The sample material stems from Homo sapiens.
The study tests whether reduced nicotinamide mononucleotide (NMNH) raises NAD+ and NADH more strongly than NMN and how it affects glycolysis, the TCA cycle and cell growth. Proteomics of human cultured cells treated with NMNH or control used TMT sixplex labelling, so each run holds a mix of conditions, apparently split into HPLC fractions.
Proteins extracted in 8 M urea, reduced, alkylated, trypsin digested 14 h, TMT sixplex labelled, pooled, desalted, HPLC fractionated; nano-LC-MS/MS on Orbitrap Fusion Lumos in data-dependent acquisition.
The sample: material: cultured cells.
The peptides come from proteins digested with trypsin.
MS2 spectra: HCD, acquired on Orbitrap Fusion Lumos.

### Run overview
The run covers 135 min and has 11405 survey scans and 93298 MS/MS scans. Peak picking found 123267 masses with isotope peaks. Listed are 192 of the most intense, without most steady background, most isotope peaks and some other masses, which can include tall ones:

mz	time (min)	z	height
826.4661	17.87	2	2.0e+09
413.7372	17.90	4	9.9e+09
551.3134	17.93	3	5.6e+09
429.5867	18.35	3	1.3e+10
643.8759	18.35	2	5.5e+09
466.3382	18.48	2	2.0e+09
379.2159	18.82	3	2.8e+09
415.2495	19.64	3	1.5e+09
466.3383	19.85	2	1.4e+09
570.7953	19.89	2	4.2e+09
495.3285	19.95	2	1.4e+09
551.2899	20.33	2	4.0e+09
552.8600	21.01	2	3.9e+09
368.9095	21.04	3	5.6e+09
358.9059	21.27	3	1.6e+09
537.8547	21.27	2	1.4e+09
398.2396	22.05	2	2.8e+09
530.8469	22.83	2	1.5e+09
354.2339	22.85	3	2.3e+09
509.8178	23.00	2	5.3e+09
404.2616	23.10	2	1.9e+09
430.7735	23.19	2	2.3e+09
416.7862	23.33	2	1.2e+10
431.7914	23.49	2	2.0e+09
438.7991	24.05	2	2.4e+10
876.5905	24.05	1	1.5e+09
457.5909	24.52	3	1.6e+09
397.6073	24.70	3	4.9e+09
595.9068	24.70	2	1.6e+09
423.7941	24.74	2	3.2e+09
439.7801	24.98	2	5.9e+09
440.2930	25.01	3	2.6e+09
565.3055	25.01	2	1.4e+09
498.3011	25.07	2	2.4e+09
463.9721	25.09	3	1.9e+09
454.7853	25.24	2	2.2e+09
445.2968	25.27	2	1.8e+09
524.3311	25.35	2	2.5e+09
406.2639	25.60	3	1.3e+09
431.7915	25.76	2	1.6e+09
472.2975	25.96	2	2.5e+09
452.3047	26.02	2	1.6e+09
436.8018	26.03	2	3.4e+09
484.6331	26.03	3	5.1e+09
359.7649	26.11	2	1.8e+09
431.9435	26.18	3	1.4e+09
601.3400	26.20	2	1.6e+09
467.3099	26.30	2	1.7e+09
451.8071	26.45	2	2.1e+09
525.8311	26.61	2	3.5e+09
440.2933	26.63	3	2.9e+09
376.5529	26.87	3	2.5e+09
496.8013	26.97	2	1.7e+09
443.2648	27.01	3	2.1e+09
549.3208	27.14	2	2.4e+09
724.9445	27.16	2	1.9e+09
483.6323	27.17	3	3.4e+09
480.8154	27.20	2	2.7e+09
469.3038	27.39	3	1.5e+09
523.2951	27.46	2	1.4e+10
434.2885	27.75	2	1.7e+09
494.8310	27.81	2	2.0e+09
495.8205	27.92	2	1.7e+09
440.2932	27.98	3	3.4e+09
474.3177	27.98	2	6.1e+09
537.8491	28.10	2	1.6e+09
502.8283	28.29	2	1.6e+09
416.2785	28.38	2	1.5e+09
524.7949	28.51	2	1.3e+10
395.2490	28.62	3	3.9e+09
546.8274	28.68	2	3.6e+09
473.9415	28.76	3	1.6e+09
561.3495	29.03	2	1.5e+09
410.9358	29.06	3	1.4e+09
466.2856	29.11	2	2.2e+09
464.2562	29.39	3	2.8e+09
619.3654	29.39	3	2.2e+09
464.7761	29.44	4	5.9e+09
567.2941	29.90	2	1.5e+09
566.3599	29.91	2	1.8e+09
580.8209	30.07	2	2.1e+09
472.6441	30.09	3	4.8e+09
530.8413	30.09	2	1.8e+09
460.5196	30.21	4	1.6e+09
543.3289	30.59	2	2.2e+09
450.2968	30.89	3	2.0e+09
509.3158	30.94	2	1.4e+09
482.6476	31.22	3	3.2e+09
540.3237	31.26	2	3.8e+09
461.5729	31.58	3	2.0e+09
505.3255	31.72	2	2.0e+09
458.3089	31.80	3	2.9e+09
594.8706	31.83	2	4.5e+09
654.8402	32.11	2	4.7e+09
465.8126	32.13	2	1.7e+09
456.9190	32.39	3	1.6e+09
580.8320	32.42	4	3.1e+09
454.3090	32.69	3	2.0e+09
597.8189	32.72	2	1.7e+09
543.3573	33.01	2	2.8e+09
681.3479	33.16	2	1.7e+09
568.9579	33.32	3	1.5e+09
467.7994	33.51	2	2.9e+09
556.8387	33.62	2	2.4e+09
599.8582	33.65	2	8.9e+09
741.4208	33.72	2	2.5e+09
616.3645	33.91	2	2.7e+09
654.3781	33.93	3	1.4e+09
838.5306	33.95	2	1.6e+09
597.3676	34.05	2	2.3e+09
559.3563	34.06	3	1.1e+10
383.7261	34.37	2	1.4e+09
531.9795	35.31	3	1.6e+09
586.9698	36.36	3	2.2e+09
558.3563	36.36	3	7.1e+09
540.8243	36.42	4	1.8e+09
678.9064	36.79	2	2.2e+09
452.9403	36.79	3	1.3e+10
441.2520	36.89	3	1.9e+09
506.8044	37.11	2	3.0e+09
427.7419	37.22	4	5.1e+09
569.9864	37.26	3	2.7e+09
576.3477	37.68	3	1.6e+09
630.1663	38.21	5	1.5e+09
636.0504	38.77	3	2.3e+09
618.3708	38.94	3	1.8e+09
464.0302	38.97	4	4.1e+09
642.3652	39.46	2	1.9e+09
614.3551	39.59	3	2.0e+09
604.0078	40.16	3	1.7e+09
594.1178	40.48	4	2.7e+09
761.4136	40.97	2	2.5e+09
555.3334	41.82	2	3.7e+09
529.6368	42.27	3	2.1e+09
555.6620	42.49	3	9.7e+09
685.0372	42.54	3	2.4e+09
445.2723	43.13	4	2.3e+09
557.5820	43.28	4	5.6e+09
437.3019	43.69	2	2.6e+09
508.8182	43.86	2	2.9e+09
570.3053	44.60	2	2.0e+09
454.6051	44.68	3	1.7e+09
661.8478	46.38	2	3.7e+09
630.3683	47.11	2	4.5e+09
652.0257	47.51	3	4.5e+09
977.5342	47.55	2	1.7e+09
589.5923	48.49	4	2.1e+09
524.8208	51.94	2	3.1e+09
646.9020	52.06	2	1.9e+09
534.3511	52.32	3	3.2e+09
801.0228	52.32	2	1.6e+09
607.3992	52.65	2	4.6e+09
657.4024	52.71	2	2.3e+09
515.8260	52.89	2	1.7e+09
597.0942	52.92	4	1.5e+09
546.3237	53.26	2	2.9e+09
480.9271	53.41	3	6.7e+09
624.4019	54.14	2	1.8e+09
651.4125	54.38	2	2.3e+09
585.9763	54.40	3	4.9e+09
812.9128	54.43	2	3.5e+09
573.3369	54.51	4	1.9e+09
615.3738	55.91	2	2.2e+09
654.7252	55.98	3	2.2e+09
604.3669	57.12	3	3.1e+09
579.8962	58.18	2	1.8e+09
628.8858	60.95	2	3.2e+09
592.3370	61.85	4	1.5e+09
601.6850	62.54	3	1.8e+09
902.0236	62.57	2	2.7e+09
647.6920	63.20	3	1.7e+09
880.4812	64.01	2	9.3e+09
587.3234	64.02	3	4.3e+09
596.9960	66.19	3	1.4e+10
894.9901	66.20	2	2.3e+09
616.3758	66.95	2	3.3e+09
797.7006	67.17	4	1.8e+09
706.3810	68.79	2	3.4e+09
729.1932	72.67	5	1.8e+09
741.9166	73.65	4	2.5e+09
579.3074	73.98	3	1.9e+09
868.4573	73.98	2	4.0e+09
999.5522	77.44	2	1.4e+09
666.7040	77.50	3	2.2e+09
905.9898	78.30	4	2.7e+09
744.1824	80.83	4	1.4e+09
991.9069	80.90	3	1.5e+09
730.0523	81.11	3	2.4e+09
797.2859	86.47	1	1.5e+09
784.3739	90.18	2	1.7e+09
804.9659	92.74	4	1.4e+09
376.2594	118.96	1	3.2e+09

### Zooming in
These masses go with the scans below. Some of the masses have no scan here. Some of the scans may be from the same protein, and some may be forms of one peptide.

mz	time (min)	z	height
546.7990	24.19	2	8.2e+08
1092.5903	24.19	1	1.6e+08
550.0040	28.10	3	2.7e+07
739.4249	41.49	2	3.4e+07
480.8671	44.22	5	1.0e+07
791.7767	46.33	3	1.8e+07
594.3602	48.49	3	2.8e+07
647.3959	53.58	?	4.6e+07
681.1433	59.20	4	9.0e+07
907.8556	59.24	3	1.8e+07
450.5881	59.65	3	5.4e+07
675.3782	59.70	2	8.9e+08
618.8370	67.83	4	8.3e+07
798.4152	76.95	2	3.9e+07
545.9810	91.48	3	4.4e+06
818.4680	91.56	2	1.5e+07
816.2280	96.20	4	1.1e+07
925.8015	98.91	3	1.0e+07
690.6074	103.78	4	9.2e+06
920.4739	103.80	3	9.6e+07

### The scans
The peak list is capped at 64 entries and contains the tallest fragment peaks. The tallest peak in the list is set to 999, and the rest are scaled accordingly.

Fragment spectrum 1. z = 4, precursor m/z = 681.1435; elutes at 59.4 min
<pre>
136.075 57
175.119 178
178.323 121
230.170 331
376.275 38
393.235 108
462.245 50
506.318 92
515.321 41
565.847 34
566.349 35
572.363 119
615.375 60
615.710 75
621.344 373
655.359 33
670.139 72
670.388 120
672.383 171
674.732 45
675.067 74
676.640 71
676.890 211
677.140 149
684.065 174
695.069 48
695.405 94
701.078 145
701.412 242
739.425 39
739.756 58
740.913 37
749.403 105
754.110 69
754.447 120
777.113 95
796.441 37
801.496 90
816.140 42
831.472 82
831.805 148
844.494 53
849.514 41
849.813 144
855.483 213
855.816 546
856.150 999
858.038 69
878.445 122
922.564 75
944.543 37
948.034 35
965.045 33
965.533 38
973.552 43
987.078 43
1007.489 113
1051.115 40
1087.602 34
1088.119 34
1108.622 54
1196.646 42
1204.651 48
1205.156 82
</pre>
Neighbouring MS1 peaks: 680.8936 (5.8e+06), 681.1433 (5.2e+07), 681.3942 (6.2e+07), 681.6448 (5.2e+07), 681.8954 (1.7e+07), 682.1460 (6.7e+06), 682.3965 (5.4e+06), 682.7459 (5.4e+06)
Possible sequences:
#1 [TMT6plex]-YIDQEELNK[TMT6plex]TK[TMT6plex]PIWTR [0.99]
From: Heat shock protein HSP 90-beta (HSP90AB1, P08238) (or a close relative)
Annotation:
mz,ion
621.34,b3
230.17,intact tag
701.41,y13^3 13C
676.89,p-NH3^4
175.12,y1
684.07,b11^3
672.38,y5
677.14,p-NH3^4 13C
701.08,y13^3
849.81,b15^3
878.45,b5
754.45,b13^3 13C
572.36,y10^3
1007.49,b6
393.24,b1
749.40,b4
777.11,y15^3
506.32,b2
801.50,y9^2
922.56,y11^2
615.71,y11^3 13C
676.64,p-H2O^4
858.04,y10^2
754.11,b13^3
615.38,y11^3
739.76,y14^3 13C
136.08,imm Y
1108.62,y14^2
462.25,y3
987.08,y12^2
816.14,b14^3
515.32,y6^2
1051.12,y13^2
739.43,y14^3
796.44,b9^2
566.35,y7^2 13C
565.85,y7^2
655.36,y5-NH3

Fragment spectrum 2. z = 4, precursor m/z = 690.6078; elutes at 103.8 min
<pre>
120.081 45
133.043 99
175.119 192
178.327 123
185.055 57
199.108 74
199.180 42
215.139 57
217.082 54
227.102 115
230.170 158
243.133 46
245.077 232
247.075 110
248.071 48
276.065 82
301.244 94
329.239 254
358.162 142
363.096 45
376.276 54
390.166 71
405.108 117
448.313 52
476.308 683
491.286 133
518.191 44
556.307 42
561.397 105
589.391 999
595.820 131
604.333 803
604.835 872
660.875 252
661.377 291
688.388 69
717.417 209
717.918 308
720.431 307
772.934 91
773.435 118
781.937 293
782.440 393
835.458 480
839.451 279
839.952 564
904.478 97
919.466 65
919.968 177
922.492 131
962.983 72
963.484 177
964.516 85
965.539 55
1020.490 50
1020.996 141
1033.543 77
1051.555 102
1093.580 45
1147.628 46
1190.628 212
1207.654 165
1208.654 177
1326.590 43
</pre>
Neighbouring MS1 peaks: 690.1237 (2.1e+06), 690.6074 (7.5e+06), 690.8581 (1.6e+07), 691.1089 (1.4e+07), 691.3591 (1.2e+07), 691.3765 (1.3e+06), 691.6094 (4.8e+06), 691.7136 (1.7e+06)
Possible sequences:
#1 [TMT6plex]-VFIMDSC[Carbamidomethyl]DELIPEYLNFIRGV [0.90]
From: Heat shock protein HSP 90-beta (HSP90AB1, P08238)
Annotation:
mz,ion
589.39,b3
604.84,y10^2 13C
604.33,y10^2
476.31,b2
835.46,b5
782.44,y13^2 13C
717.92,y12^2 13C
720.43,b4
781.94,y13^2
661.38,y11^2 13C
839.45,y14^2
329.24,b1
660.88,y11^2
245.08,int DE
1190.63,y10-NH3
717.42,y12^2
1208.65,y10 13C
1207.65,y10
230.17,intact tag
358.16,int DEL
491.29,y8^2
595.82,y10-NH3^2
922.49,b6
773.44,y13-H2O^2 13C
405.11,int C[Carbamidomethyl]DE
227.10,int PE
247.08,int MD
561.40,a3
133.04,imm C(cam)
904.48,b6-H2O
301.24,a1
772.93,y13-H2O^2
964.52,y8-NH3
276.07,int C[Carbamidomethyl]D
199.11,int PE-CO
962.98,y16^2
390.17,int PEY
688.39,y6-NH3
919.47,y15^2
215.14,int EL-CO
217.08,int DE-CO
448.31,a2
1020.49,y17^2
248.07,int SC[Carbamidomethyl]
243.13,int EL
1093.58,y9-NH3
363.10,int DSC[Carbamidomethyl]
120.08,imm F
518.19,int C[Carbamidomethyl]DEL
1326.59,b9

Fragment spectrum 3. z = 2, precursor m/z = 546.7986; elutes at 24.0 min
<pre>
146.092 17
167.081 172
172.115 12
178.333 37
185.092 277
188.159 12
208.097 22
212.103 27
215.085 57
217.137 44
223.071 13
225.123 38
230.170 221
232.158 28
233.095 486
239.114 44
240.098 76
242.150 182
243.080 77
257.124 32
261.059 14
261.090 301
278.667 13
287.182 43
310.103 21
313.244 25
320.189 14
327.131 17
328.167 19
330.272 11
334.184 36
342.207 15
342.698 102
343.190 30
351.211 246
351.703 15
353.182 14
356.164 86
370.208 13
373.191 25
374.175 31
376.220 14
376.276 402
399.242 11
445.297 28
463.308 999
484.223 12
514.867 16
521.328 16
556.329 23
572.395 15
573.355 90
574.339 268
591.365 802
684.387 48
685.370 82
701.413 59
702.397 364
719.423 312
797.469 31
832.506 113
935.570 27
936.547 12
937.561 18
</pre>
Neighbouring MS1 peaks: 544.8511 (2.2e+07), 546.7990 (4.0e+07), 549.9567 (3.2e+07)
Possible sequences:
#1 EMLQQSK[TMT6plex] [0.99]
From: Heat shock protein HSP 90-beta (HSP90AB1, P08238) (or a close relative)
Annotation:
mz,ion
463.31,y2
591.37,y3
233.10,a2
376.28,y1
702.40,y4-NH3
719.42,y4
261.09,b2
574.34,y3-NH3
351.21,y4-H2O^2
230.17,intact tag
242.15,int LQ
832.51,y5
573.36,y3-H2O
356.16,b3-H2O
243.08,b2-H2O
701.41,y4-H2O
257.12,int QQ
374.18,b3
445.30,y2-H2O
373.19,int MLQ
351.70,y4-NH3^2
370.21,int LQQ
484.22,b4-H2O

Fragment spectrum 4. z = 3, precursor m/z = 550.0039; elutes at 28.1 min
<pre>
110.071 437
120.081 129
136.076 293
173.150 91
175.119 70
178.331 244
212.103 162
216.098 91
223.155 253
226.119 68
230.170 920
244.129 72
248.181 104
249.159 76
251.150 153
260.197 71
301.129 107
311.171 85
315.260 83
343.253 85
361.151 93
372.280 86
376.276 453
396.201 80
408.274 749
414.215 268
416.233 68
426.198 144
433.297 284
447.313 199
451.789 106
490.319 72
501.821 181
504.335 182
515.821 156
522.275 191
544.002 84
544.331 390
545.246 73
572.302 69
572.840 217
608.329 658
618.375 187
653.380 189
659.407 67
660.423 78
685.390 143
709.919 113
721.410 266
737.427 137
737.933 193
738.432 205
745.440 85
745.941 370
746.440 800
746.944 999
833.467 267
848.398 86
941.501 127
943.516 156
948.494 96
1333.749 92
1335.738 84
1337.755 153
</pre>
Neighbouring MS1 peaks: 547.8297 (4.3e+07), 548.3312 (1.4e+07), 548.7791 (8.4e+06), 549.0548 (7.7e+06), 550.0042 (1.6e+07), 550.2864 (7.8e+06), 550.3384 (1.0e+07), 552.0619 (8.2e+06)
Possible sequences:
#1 [TMT6plex]-IK[TMT6plex]DSQNAGK[TMT6plex] [0.99]
From: DNA-directed RNA polymerase III subunit RPC6 (POLR3F, Q9H1D9)
Annotation:
mz,ion
230.17,intact tag
746.44,y5
408.27,b3^2
376.28,y1
544.33,p-NH3^3
433.30,y2
833.47,y6
572.84,b6^2
653.38,y8^2
618.38,y4
504.34,y3
515.82,b5^2
451.79,b4^2
948.49,y7
343.25,b1
544.00,p-H2O^3
315.26,a1

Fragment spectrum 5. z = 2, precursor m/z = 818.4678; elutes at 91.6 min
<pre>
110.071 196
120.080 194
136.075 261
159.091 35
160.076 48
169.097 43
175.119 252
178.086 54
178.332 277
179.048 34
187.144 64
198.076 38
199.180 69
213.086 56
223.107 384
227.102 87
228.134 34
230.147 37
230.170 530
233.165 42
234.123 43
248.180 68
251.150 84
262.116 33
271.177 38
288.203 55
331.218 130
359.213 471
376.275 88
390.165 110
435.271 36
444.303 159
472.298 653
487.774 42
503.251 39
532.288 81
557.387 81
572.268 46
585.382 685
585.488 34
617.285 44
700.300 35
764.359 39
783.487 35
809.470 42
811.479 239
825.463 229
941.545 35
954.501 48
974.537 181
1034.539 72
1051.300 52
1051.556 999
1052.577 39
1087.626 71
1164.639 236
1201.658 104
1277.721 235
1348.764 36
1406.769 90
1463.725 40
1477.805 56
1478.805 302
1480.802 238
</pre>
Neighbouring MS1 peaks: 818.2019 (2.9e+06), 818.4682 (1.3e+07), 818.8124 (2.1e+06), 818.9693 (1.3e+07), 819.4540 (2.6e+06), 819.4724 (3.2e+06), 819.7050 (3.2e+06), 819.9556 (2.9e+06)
Possible sequences:
#1 [TMT6plex]-ELIPEYLNFIR [0.99]
From: Heat shock protein HSP 90-beta (HSP90AB1, P08238) (or a close relative)
Annotation:
mz,ion
1051.56,y8
585.38,b3
472.30,b2
230.17,intact tag
359.21,b1
136.08,imm Y
175.12,y1
811.48,b5
1164.64,y9
1277.72,y10
825.46,y6
120.08,imm F
974.54,b6
444.30,a2
331.22,a1
390.17,int PEY
1201.66,b8
227.10,int PE
557.39,a3
532.29,y4-NH3
1034.54,y8-NH3
1087.63,b7
288.20,y2
954.50,y7
234.12,int NF-CO
809.47,p-H2O^2
503.25,int IPEY
764.36,int PEYLNF
271.18,y2-NH3
435.27,y3
228.13,int LN
262.12,int NF

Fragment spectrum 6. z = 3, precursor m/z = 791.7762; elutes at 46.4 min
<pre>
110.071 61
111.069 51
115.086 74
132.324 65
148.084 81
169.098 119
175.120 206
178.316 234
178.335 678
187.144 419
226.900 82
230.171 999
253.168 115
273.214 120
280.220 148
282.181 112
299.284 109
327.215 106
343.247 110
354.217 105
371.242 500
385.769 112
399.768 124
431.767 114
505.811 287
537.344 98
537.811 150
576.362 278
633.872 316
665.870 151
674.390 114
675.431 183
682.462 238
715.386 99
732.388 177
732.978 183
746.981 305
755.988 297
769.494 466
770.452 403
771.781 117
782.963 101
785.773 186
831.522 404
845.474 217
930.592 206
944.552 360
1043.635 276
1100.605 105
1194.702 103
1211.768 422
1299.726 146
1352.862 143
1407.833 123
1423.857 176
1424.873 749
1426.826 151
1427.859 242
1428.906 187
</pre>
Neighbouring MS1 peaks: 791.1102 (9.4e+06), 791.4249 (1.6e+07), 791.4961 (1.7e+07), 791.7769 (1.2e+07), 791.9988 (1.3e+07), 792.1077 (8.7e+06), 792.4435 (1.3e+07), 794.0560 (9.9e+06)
Possible sequences:
#1 [TMT6plex]-K[TMT6plex]M[Oxidation]QPDQQVVINC[Carbamidomethyl]AIVR [0.90]
From: Vasodilator-stimulated phosphoprotein (VASP, P50552)
Annotation:
mz,ion
230.17,intact tag
770.45,p-CH4SO^3
944.55,y8
845.47,y7
175.12,y1
785.77,p-H2O^3
732.39,y6
665.87,b7^2
537.81,b5^2
1299.73,y11
431.77,b3^2
715.39,b8^2

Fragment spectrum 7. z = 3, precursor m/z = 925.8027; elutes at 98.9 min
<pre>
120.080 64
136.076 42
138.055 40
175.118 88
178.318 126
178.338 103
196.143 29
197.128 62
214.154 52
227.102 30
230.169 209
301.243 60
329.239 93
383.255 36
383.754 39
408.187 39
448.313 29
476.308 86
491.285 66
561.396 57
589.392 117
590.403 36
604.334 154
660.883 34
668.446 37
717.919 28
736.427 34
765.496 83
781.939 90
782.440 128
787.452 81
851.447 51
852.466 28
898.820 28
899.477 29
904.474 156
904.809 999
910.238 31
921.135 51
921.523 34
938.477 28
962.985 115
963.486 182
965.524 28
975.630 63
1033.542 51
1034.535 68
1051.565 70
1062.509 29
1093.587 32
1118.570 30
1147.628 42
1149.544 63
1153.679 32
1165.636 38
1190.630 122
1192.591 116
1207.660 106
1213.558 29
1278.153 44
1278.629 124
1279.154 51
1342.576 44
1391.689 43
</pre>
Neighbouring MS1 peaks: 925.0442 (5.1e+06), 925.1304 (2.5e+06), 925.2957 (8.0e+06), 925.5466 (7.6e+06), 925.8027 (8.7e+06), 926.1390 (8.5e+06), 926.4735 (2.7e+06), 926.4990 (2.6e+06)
Against scan 2, the neutral mass is about 15.98 Da heavier. Shared peaks include that scan's b1, b2, b3, y8^2, y10, y10^2, y13^2 and y16^2. Shifted by that mass: that scan's b4 to 736.43, b5 to 851.45, b6 to 938.48, b9 to 1342.58.
Possible sequences:
#1 [TMT6plex]-VFIM[Oxidation]DSC[Carbamidomethyl]DELIPEYLNFIRGV [0.99]
From: Heat shock protein HSP 90-beta (HSP90AB1, P08238)
Annotation:
mz,ion
230.17,intact tag
963.49,y16^2 13C
904.47,p-CH4SO^3
604.33,y10^2
782.44,y13^2 13C
1190.63,y10-NH3
589.39,b3
962.99,y16^2
1207.66,y10
329.24,b1
781.94,y13^2
476.31,b2
787.45,b5-CH4SO
491.29,y8^2
120.08,imm F
1149.54,b8-CH4SO
301.24,a1
561.40,a3
851.45,b5
1342.58,b9
136.08,imm Y
736.43,b4
1093.59,y9-NH3
1213.56,b8
448.31,a2
938.48,b6

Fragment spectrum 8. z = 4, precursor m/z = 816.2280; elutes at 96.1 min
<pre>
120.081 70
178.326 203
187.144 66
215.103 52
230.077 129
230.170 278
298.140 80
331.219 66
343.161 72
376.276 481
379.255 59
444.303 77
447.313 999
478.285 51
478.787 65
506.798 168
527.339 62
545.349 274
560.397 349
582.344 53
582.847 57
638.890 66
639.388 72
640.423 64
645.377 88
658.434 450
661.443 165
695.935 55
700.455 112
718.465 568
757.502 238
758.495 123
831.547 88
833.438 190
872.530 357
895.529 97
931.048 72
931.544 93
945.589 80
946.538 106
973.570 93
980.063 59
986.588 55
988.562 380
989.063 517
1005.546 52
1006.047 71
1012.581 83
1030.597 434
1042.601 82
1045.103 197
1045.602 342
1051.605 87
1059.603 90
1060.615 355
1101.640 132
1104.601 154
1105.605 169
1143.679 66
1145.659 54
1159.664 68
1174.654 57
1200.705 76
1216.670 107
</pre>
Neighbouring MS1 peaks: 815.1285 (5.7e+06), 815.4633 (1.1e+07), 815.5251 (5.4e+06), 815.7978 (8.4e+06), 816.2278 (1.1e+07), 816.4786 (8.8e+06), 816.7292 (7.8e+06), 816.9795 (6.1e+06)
Possible sequences:
#1 [TMT6plex]-TLTIVDTGIGMTK[TMT6plex]ADLIN[Deamidated]NLGTIAK[TMT6plex] [0.45]
#2 [TMT6plex]-TLTLVDTGIGMTK[TMT6plex]ADLIN[Deamidated]NLGTIAK[TMT6plex] [0.45]
#3 [TMT6plex]-TLTIVDTGIGMTK[TMT6plex]ADLINN[Deamidated]LGTIAK[TMT6plex] [0.05]
From: Heat shock protein HSP 90-beta (HSP90AB1, P08238) (or a close relative)
Annotation, taking the likeliest candidate:
mz,ion
447.31,y2
718.47,y5
989.06,b15^2 13C
376.28,y1
658.43,b4
1030.60,b8
988.56,b15^2
872.53,b6
1060.62,y8
560.40,y3
1045.60,b16^2 13C
230.17,intact tag
545.35,b3
757.50,b5
1045.10,b16^2
661.44,y4
1101.64,b17^2
230.08,int N[Deamidated]N
700.46,y5-H2O
895.53,b13^2
931.54,b14^2 13C
973.57,b7
645.38,int TK[TMT6plex]AD
831.55,y6
1051.61,y16-NH3^2
1012.58,b8-H2O
1042.60,y8-H2O
945.59,y7
444.30,b2
1200.71,b10
931.05,b14^2
343.16,int IN[Deamidated]N
331.22,b1
1143.68,b9
640.42,b4-H2O
527.34,b3-H2O
215.10,int VD

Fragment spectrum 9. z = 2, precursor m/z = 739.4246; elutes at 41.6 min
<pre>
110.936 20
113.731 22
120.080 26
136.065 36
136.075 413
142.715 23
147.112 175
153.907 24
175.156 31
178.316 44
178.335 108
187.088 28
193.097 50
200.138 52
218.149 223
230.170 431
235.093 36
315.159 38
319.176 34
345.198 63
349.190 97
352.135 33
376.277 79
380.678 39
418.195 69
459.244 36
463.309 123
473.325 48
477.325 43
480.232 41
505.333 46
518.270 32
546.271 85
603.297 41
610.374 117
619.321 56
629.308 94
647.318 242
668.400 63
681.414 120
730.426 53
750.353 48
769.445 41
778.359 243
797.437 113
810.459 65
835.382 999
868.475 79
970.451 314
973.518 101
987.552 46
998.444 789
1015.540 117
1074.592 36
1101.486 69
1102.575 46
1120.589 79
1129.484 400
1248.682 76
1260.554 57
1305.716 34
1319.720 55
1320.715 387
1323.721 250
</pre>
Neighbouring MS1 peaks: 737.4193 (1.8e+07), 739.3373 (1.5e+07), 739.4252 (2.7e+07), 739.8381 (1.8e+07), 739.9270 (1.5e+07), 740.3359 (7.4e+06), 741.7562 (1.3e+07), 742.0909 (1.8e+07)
Possible sequences:
#1 K[TMT6plex]FYEAFSK[TMT6plex] [0.75]
#2 [TMT6plex]-KFYEAFSK[TMT6plex] [0.20]
The site of the modification is ambiguous.
From: Heat shock protein HSP 90-beta (HSP90AB1, P08238)
Annotation, taking the likeliest candidate:
mz,ion
230.17,intact tag
136.08,imm Y
463.31,y2
681.41,y4
610.37,y3
1015.54,b6
797.44,b4
973.52,y6
376.28,y1
1120.59,y7
868.48,b5
810.46,y5
668.40,b3
730.43,p-H2O^2
1102.58,b7
505.33,b2
987.55,a6
769.45,a4
120.08,imm F

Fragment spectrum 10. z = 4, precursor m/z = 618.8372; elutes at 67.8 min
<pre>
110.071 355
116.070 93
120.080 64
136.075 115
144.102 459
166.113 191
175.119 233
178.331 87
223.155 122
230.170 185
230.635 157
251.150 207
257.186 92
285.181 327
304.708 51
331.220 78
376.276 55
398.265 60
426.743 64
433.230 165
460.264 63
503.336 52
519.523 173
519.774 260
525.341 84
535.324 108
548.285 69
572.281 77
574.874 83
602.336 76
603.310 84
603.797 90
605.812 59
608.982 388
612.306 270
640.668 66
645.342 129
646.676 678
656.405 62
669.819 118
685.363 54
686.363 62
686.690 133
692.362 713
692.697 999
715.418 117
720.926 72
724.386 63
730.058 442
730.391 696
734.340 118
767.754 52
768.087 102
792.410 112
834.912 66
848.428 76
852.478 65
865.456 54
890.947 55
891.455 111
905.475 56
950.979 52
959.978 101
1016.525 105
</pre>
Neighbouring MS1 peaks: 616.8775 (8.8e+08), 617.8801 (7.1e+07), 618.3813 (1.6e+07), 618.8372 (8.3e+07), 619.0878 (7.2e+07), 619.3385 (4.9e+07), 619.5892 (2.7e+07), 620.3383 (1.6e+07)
Possible sequences:
#1 [TMT6plex]-VILHLK[Lactyl]EDQTEYLEERR [0.65]
From: Heat shock protein HSP 90-beta (HSP90AB1, P08238) (or a close relative), if the peptide is right
Annotation:
mz,ion
110.07,imm H
612.31,y9^2
175.12,y1
166.11,y2^2
230.17,intact tag
433.23,y6^2
230.64,y3^2
669.82,y10^2
734.34,y11^2
136.08,imm Y
891.46,y13^2 13C
603.80,y9-NH3^2
331.22,y2
572.28,y4-NH3
848.43,y6-NH3
460.26,y3
890.95,y13^2
865.46,y6
685.36,y5-NH3
503.34,b6^2

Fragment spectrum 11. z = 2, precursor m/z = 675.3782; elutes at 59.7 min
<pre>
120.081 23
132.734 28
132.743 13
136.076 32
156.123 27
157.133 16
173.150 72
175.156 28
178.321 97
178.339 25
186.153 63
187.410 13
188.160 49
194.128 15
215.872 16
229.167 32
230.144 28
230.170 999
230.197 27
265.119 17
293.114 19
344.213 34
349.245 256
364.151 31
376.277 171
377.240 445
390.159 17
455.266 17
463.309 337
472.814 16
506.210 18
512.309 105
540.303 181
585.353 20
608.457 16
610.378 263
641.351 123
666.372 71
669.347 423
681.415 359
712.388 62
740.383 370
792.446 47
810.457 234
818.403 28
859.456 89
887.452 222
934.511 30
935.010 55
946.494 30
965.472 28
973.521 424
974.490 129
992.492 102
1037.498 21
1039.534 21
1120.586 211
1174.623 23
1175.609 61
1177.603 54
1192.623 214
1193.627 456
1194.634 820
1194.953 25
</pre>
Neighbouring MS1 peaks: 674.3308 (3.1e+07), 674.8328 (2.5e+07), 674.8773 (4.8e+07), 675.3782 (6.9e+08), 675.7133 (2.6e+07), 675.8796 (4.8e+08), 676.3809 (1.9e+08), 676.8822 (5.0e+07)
Possible sequences:
#1 [TMT6plex]-FYEAFSK[TMT6plex] [0.99]
From: Heat shock protein HSP 90-beta (HSP90AB1, P08238)
Annotation:
mz,ion
230.17,intact tag
377.24,b1
973.52,y6
669.35,b3
740.38,b4
681.42,y4
463.31,y2
610.38,y3
349.25,a1
810.46,y5
887.45,b5
540.30,b2
376.28,y1
974.49,b6
641.35,a3
512.31,a2
859.46,a5
666.37,p-H2O^2
712.39,a4
792.45,y5-H2O
136.08,imm Y
364.15,int YEA
946.49,a6
120.08,imm F
293.11,int YE
265.12,int YE-CO

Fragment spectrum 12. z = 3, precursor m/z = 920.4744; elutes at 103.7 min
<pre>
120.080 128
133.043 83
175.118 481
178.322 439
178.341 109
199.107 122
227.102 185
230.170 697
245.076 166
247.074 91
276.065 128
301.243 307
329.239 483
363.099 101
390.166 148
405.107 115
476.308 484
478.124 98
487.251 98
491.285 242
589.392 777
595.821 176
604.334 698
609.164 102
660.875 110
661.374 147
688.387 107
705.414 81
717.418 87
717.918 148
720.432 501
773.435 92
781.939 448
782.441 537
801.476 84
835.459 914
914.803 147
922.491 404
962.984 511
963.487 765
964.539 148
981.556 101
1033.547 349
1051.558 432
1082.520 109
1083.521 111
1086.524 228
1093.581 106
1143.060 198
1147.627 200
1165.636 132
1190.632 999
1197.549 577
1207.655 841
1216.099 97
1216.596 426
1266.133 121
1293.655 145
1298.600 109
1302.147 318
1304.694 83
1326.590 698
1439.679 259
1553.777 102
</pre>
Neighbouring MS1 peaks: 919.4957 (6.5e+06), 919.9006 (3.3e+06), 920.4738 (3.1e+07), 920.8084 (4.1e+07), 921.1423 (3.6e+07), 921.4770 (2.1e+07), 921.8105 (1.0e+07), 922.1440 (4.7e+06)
Same neutral mass as scan 2, in a different charge state and at about the same time. The peaks in common include scan 2's b9, y8^2, y10, y10^2, y11^2, y12^2, y13^2 and y16^2.
Possible sequences:
#1 [TMT6plex]-VFIMDSC[Carbamidomethyl]DELIPEYLNFIRGV [0.99]
From: Heat shock protein HSP 90-beta (HSP90AB1, P08238)
Annotation:
mz,ion
1190.63,y10-NH3
835.46,b5
1207.66,y10
589.39,b3
963.49,y16^2 13C
1326.59,b9
604.33,y10^2
230.17,intact tag
1197.55,b8
782.44,y13^2 13C
962.98,y16^2
720.43,b4
476.31,b2
329.24,b1
781.94,y13^2
922.49,b6
301.24,a1
1439.68,b10
491.29,y8^2
227.10,int PE
595.82,y10-NH3^2
245.08,int DE
964.54,y8-NH3
717.92,y12^2 13C
390.17,int PEY
914.80,p-NH3^3
661.37,y11^2 13C
276.07,int C[Carbamidomethyl]D
120.08,imm F
199.11,int PE-CO
405.11,int C[Carbamidomethyl]DE
1083.52,b7 13C
660.88,y11^2
1082.52,b7
1298.60,a9
688.39,y6-NH3
1093.58,y9-NH3
981.56,y8
363.10,int DSC[Carbamidomethyl]
478.12,int DSC[Carbamidomethyl]D
1216.10,y20^2
247.07,int MD
717.42,y12^2
801.48,y7-NH3
133.04,imm C(cam)
705.41,y6

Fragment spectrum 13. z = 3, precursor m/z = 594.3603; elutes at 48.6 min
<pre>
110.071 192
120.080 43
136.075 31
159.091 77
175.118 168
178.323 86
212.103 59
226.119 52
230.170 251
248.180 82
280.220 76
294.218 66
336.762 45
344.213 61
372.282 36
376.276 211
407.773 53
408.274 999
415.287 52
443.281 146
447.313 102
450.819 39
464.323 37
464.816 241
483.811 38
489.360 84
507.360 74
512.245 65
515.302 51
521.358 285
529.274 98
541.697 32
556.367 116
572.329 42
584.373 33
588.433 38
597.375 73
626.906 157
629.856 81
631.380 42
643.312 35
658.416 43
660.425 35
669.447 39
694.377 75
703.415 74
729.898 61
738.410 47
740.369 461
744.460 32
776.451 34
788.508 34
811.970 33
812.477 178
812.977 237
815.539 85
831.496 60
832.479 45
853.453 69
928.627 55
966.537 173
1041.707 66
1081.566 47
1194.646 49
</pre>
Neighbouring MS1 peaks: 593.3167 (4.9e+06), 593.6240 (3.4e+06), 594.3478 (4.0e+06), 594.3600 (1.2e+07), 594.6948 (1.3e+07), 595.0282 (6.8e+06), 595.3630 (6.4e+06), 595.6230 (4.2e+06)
Possible sequences:
#1 [TMT6plex]-K[TMT6plex]IDIIPNPQER [0.99]
From: Heat shock protein HSP 90-beta (HSP90AB1, P08238) (or a close relative)
Annotation:
mz,ion
408.27,b3^2
740.37,y6
521.36,b5^2
230.17,intact tag
464.82,b4^2
966.54,y8
175.12,y1
626.91,b7^2
529.27,y4
815.54,b3
853.45,y7
294.22,b1^2
1041.71,b5
512.25,y4-NH3
212.10,int PN
928.63,b4
226.12,int PQ
1194.65,y10
1081.57,y9
643.31,y5

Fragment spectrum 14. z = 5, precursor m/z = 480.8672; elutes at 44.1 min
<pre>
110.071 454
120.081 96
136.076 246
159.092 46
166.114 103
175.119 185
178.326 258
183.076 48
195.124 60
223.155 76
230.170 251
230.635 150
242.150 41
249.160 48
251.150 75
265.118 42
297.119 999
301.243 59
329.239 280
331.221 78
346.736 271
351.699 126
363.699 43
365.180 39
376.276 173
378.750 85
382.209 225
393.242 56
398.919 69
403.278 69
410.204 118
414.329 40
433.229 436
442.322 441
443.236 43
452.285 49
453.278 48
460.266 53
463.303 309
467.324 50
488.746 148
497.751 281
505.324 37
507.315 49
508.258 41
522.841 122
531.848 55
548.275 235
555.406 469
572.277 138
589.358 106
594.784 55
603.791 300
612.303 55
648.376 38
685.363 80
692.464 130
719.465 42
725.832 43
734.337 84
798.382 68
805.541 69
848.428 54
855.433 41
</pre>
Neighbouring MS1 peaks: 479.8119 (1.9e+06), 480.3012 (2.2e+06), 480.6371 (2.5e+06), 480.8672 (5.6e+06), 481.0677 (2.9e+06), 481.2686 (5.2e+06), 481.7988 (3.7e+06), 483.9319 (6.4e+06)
Possible sequences:
#1 VILHLK[TMT6plex]EDQTEYLEERR [0.99]
From: Heat shock protein HSP 90-beta (HSP90AB1, P08238) (or a close relative)
Annotation:
mz,ion
110.07,imm H
433.23,y6^2
463.30,b4
603.79,y9-NH3^2
497.75,y7^2
230.17,intact tag
136.08,imm Y
548.28,y8^2
175.12,y1
230.64,y3^2
488.75,y7-H2O^2
572.28,y4-NH3
351.70,y5^2
522.84,b7-H2O^2
589.36,b8^2
166.11,y2^2
734.34,y11^2
685.36,y5-NH3
331.22,y2
223.16,int LH-CO
251.15,int LH
393.24,b8^3
612.30,y9^2
531.85,b7^2
848.43,y6-NH3
460.27,y3
467.32,b6^2
725.83,y11-NH3^2
443.24,y3-NH3

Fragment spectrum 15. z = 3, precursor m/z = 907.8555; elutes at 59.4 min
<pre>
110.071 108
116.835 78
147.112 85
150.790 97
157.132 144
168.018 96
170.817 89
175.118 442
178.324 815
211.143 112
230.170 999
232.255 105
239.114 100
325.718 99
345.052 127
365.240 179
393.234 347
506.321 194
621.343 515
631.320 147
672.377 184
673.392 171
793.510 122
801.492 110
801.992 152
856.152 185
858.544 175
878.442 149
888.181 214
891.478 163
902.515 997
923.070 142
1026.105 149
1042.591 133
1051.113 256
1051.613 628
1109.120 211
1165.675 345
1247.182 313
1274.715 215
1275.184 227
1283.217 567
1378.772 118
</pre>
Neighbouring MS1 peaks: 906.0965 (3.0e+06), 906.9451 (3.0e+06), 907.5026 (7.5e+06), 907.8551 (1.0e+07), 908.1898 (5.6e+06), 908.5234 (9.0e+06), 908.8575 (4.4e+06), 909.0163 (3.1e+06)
Same neutral mass as scan 1, at another charge and at about the same time. Shared peaks include that scan's b1, b2, b3, b5, y1, y5, y9^2 and y13^2.
Possible sequences:
#1 [TMT6plex]-YIDQEELNK[TMT6plex]TK[TMT6plex]PIWTR [0.90]
From: Heat shock protein HSP 90-beta (HSP90AB1, P08238) (or a close relative)
Annotation:
mz,ion
230.17,intact tag
1051.61,y13^2 13C
621.34,b3
175.12,y1
393.23,b1
1051.11,y13^2
506.32,b2
672.38,y5
365.24,a1
801.99,y9^2 13C
878.44,b5
1042.59,y13-NH3^2
801.49,y9^2

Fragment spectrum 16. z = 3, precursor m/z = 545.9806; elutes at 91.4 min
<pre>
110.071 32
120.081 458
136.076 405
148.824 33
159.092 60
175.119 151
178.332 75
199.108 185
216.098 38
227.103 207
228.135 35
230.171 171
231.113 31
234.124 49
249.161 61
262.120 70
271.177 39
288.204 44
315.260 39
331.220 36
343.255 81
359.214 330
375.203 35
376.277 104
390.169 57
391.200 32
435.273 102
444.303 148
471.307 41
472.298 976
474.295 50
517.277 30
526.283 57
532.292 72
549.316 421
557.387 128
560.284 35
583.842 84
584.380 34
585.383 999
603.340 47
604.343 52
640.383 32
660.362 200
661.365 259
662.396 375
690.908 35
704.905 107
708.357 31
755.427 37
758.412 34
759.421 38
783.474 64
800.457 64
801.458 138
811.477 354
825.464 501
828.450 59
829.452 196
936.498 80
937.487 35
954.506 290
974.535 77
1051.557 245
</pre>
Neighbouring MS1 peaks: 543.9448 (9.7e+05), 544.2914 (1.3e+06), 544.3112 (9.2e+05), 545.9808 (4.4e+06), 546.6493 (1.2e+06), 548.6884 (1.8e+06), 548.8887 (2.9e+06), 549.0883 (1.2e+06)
The same neutral mass as scan 5, in a different charge state and at about the same time. The peaks in common include that scan's b5, b6, y1, y2, y3, y6, y7 and y8.
Possible sequences:
#1 [TMT6plex]-ELIPEYLNFIR [0.99]
From: Heat shock protein HSP 90-beta (HSP90AB1, P08238) (or a close relative)
Annotation:
mz,ion
585.38,b3
472.30,b2
825.46,y6
120.08,imm F
549.32,y4
136.08,imm Y
662.40,y5
811.48,b5
359.21,b1
954.51,y7
1051.56,y8
227.10,int PE
199.11,int PE-CO
230.17,intact tag
175.12,y1
444.30,a2
557.39,a3
435.27,y3
936.50,y7-H2O
974.54,b6
532.29,y4-NH3
262.12,int NF
526.28,y8^2
390.17,int PEY
234.12,int NF-CO
288.20,y2
271.18,y2-NH3
331.22,a1
228.14,int LN
375.20,int LNF
937.49,y7-NH3
391.20,int YLN
517.28,y8-H2O^2

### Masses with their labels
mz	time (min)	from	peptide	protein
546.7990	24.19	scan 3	EMLQQSK[TMT6plex]	HSP90AB1 (or a close relative)
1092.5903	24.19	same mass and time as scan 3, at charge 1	EMLQQSK[TMT6plex]	HSP90AB1 (or a close relative)
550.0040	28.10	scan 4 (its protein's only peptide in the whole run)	[TMT6plex]-IK[TMT6plex]DSQNAGK[TMT6plex]	POLR3F (rests on one peptide)
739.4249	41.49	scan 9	K[TMT6plex]FYEAFSK[TMT6plex] (site uncertain)	HSP90AB1
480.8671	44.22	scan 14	VILHLK[TMT6plex]EDQTEYLEERR	HSP90AB1 (or a close relative)
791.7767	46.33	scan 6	[TMT6plex]-K[TMT6plex]M[Oxidation]QPDQQVVINC[Carbamidomethyl]AIVR	VASP
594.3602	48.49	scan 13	[TMT6plex]-K[TMT6plex]IDIIPNPQER	HSP90AB1 (or a close relative)
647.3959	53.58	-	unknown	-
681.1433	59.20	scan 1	[TMT6plex]-YIDQEELNK[TMT6plex]TK[TMT6plex]PIWTR	HSP90AB1 (or a close relative)
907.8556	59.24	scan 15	[TMT6plex]-YIDQEELNK[TMT6plex]TK[TMT6plex]PIWTR	HSP90AB1 (or a close relative)
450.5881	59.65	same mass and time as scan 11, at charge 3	[TMT6plex]-FYEAFSK[TMT6plex]	HSP90AB1
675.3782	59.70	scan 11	[TMT6plex]-FYEAFSK[TMT6plex]	HSP90AB1
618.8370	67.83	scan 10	[TMT6plex]-VILHLK[Lactyl]EDQTEYLEERR (uncertain)	HSP90AB1 (or a close relative), if the peptide is right
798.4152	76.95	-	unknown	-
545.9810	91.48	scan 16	[TMT6plex]-ELIPEYLNFIR	HSP90AB1 (or a close relative)
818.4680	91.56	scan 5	[TMT6plex]-ELIPEYLNFIR	HSP90AB1 (or a close relative)
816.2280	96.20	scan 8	[TMT6plex]-TLTIVDTGIGMTK[TMT6plex]ADLIN[Deamidated]NLGTIAK[TMT6plex] (site uncertain)	HSP90AB1 (or a close relative)
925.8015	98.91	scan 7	[TMT6plex]-VFIM[Oxidation]DSC[Carbamidomethyl]DELIPEYLNFIRGV	HSP90AB1
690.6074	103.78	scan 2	[TMT6plex]-VFIMDSC[Carbamidomethyl]DELIPEYLNFIRGV	HSP90AB1
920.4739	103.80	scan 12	[TMT6plex]-VFIMDSC[Carbamidomethyl]DELIPEYLNFIRGV	HSP90AB1

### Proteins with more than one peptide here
- Scans 1, 2, 3, 5, 7, 8, 9, 11, 12, 13, 14, 15 and 16: 9 peptides of Heat shock protein HSP 90-beta (HSP90AB1, P08238). These scans cover residues 72-107, 181-197, 276-291, 360-380, 393-399 and 428-435 of its 724 residues. 6 of the peptides could also come from a close relative. Scan 10 may belong here too.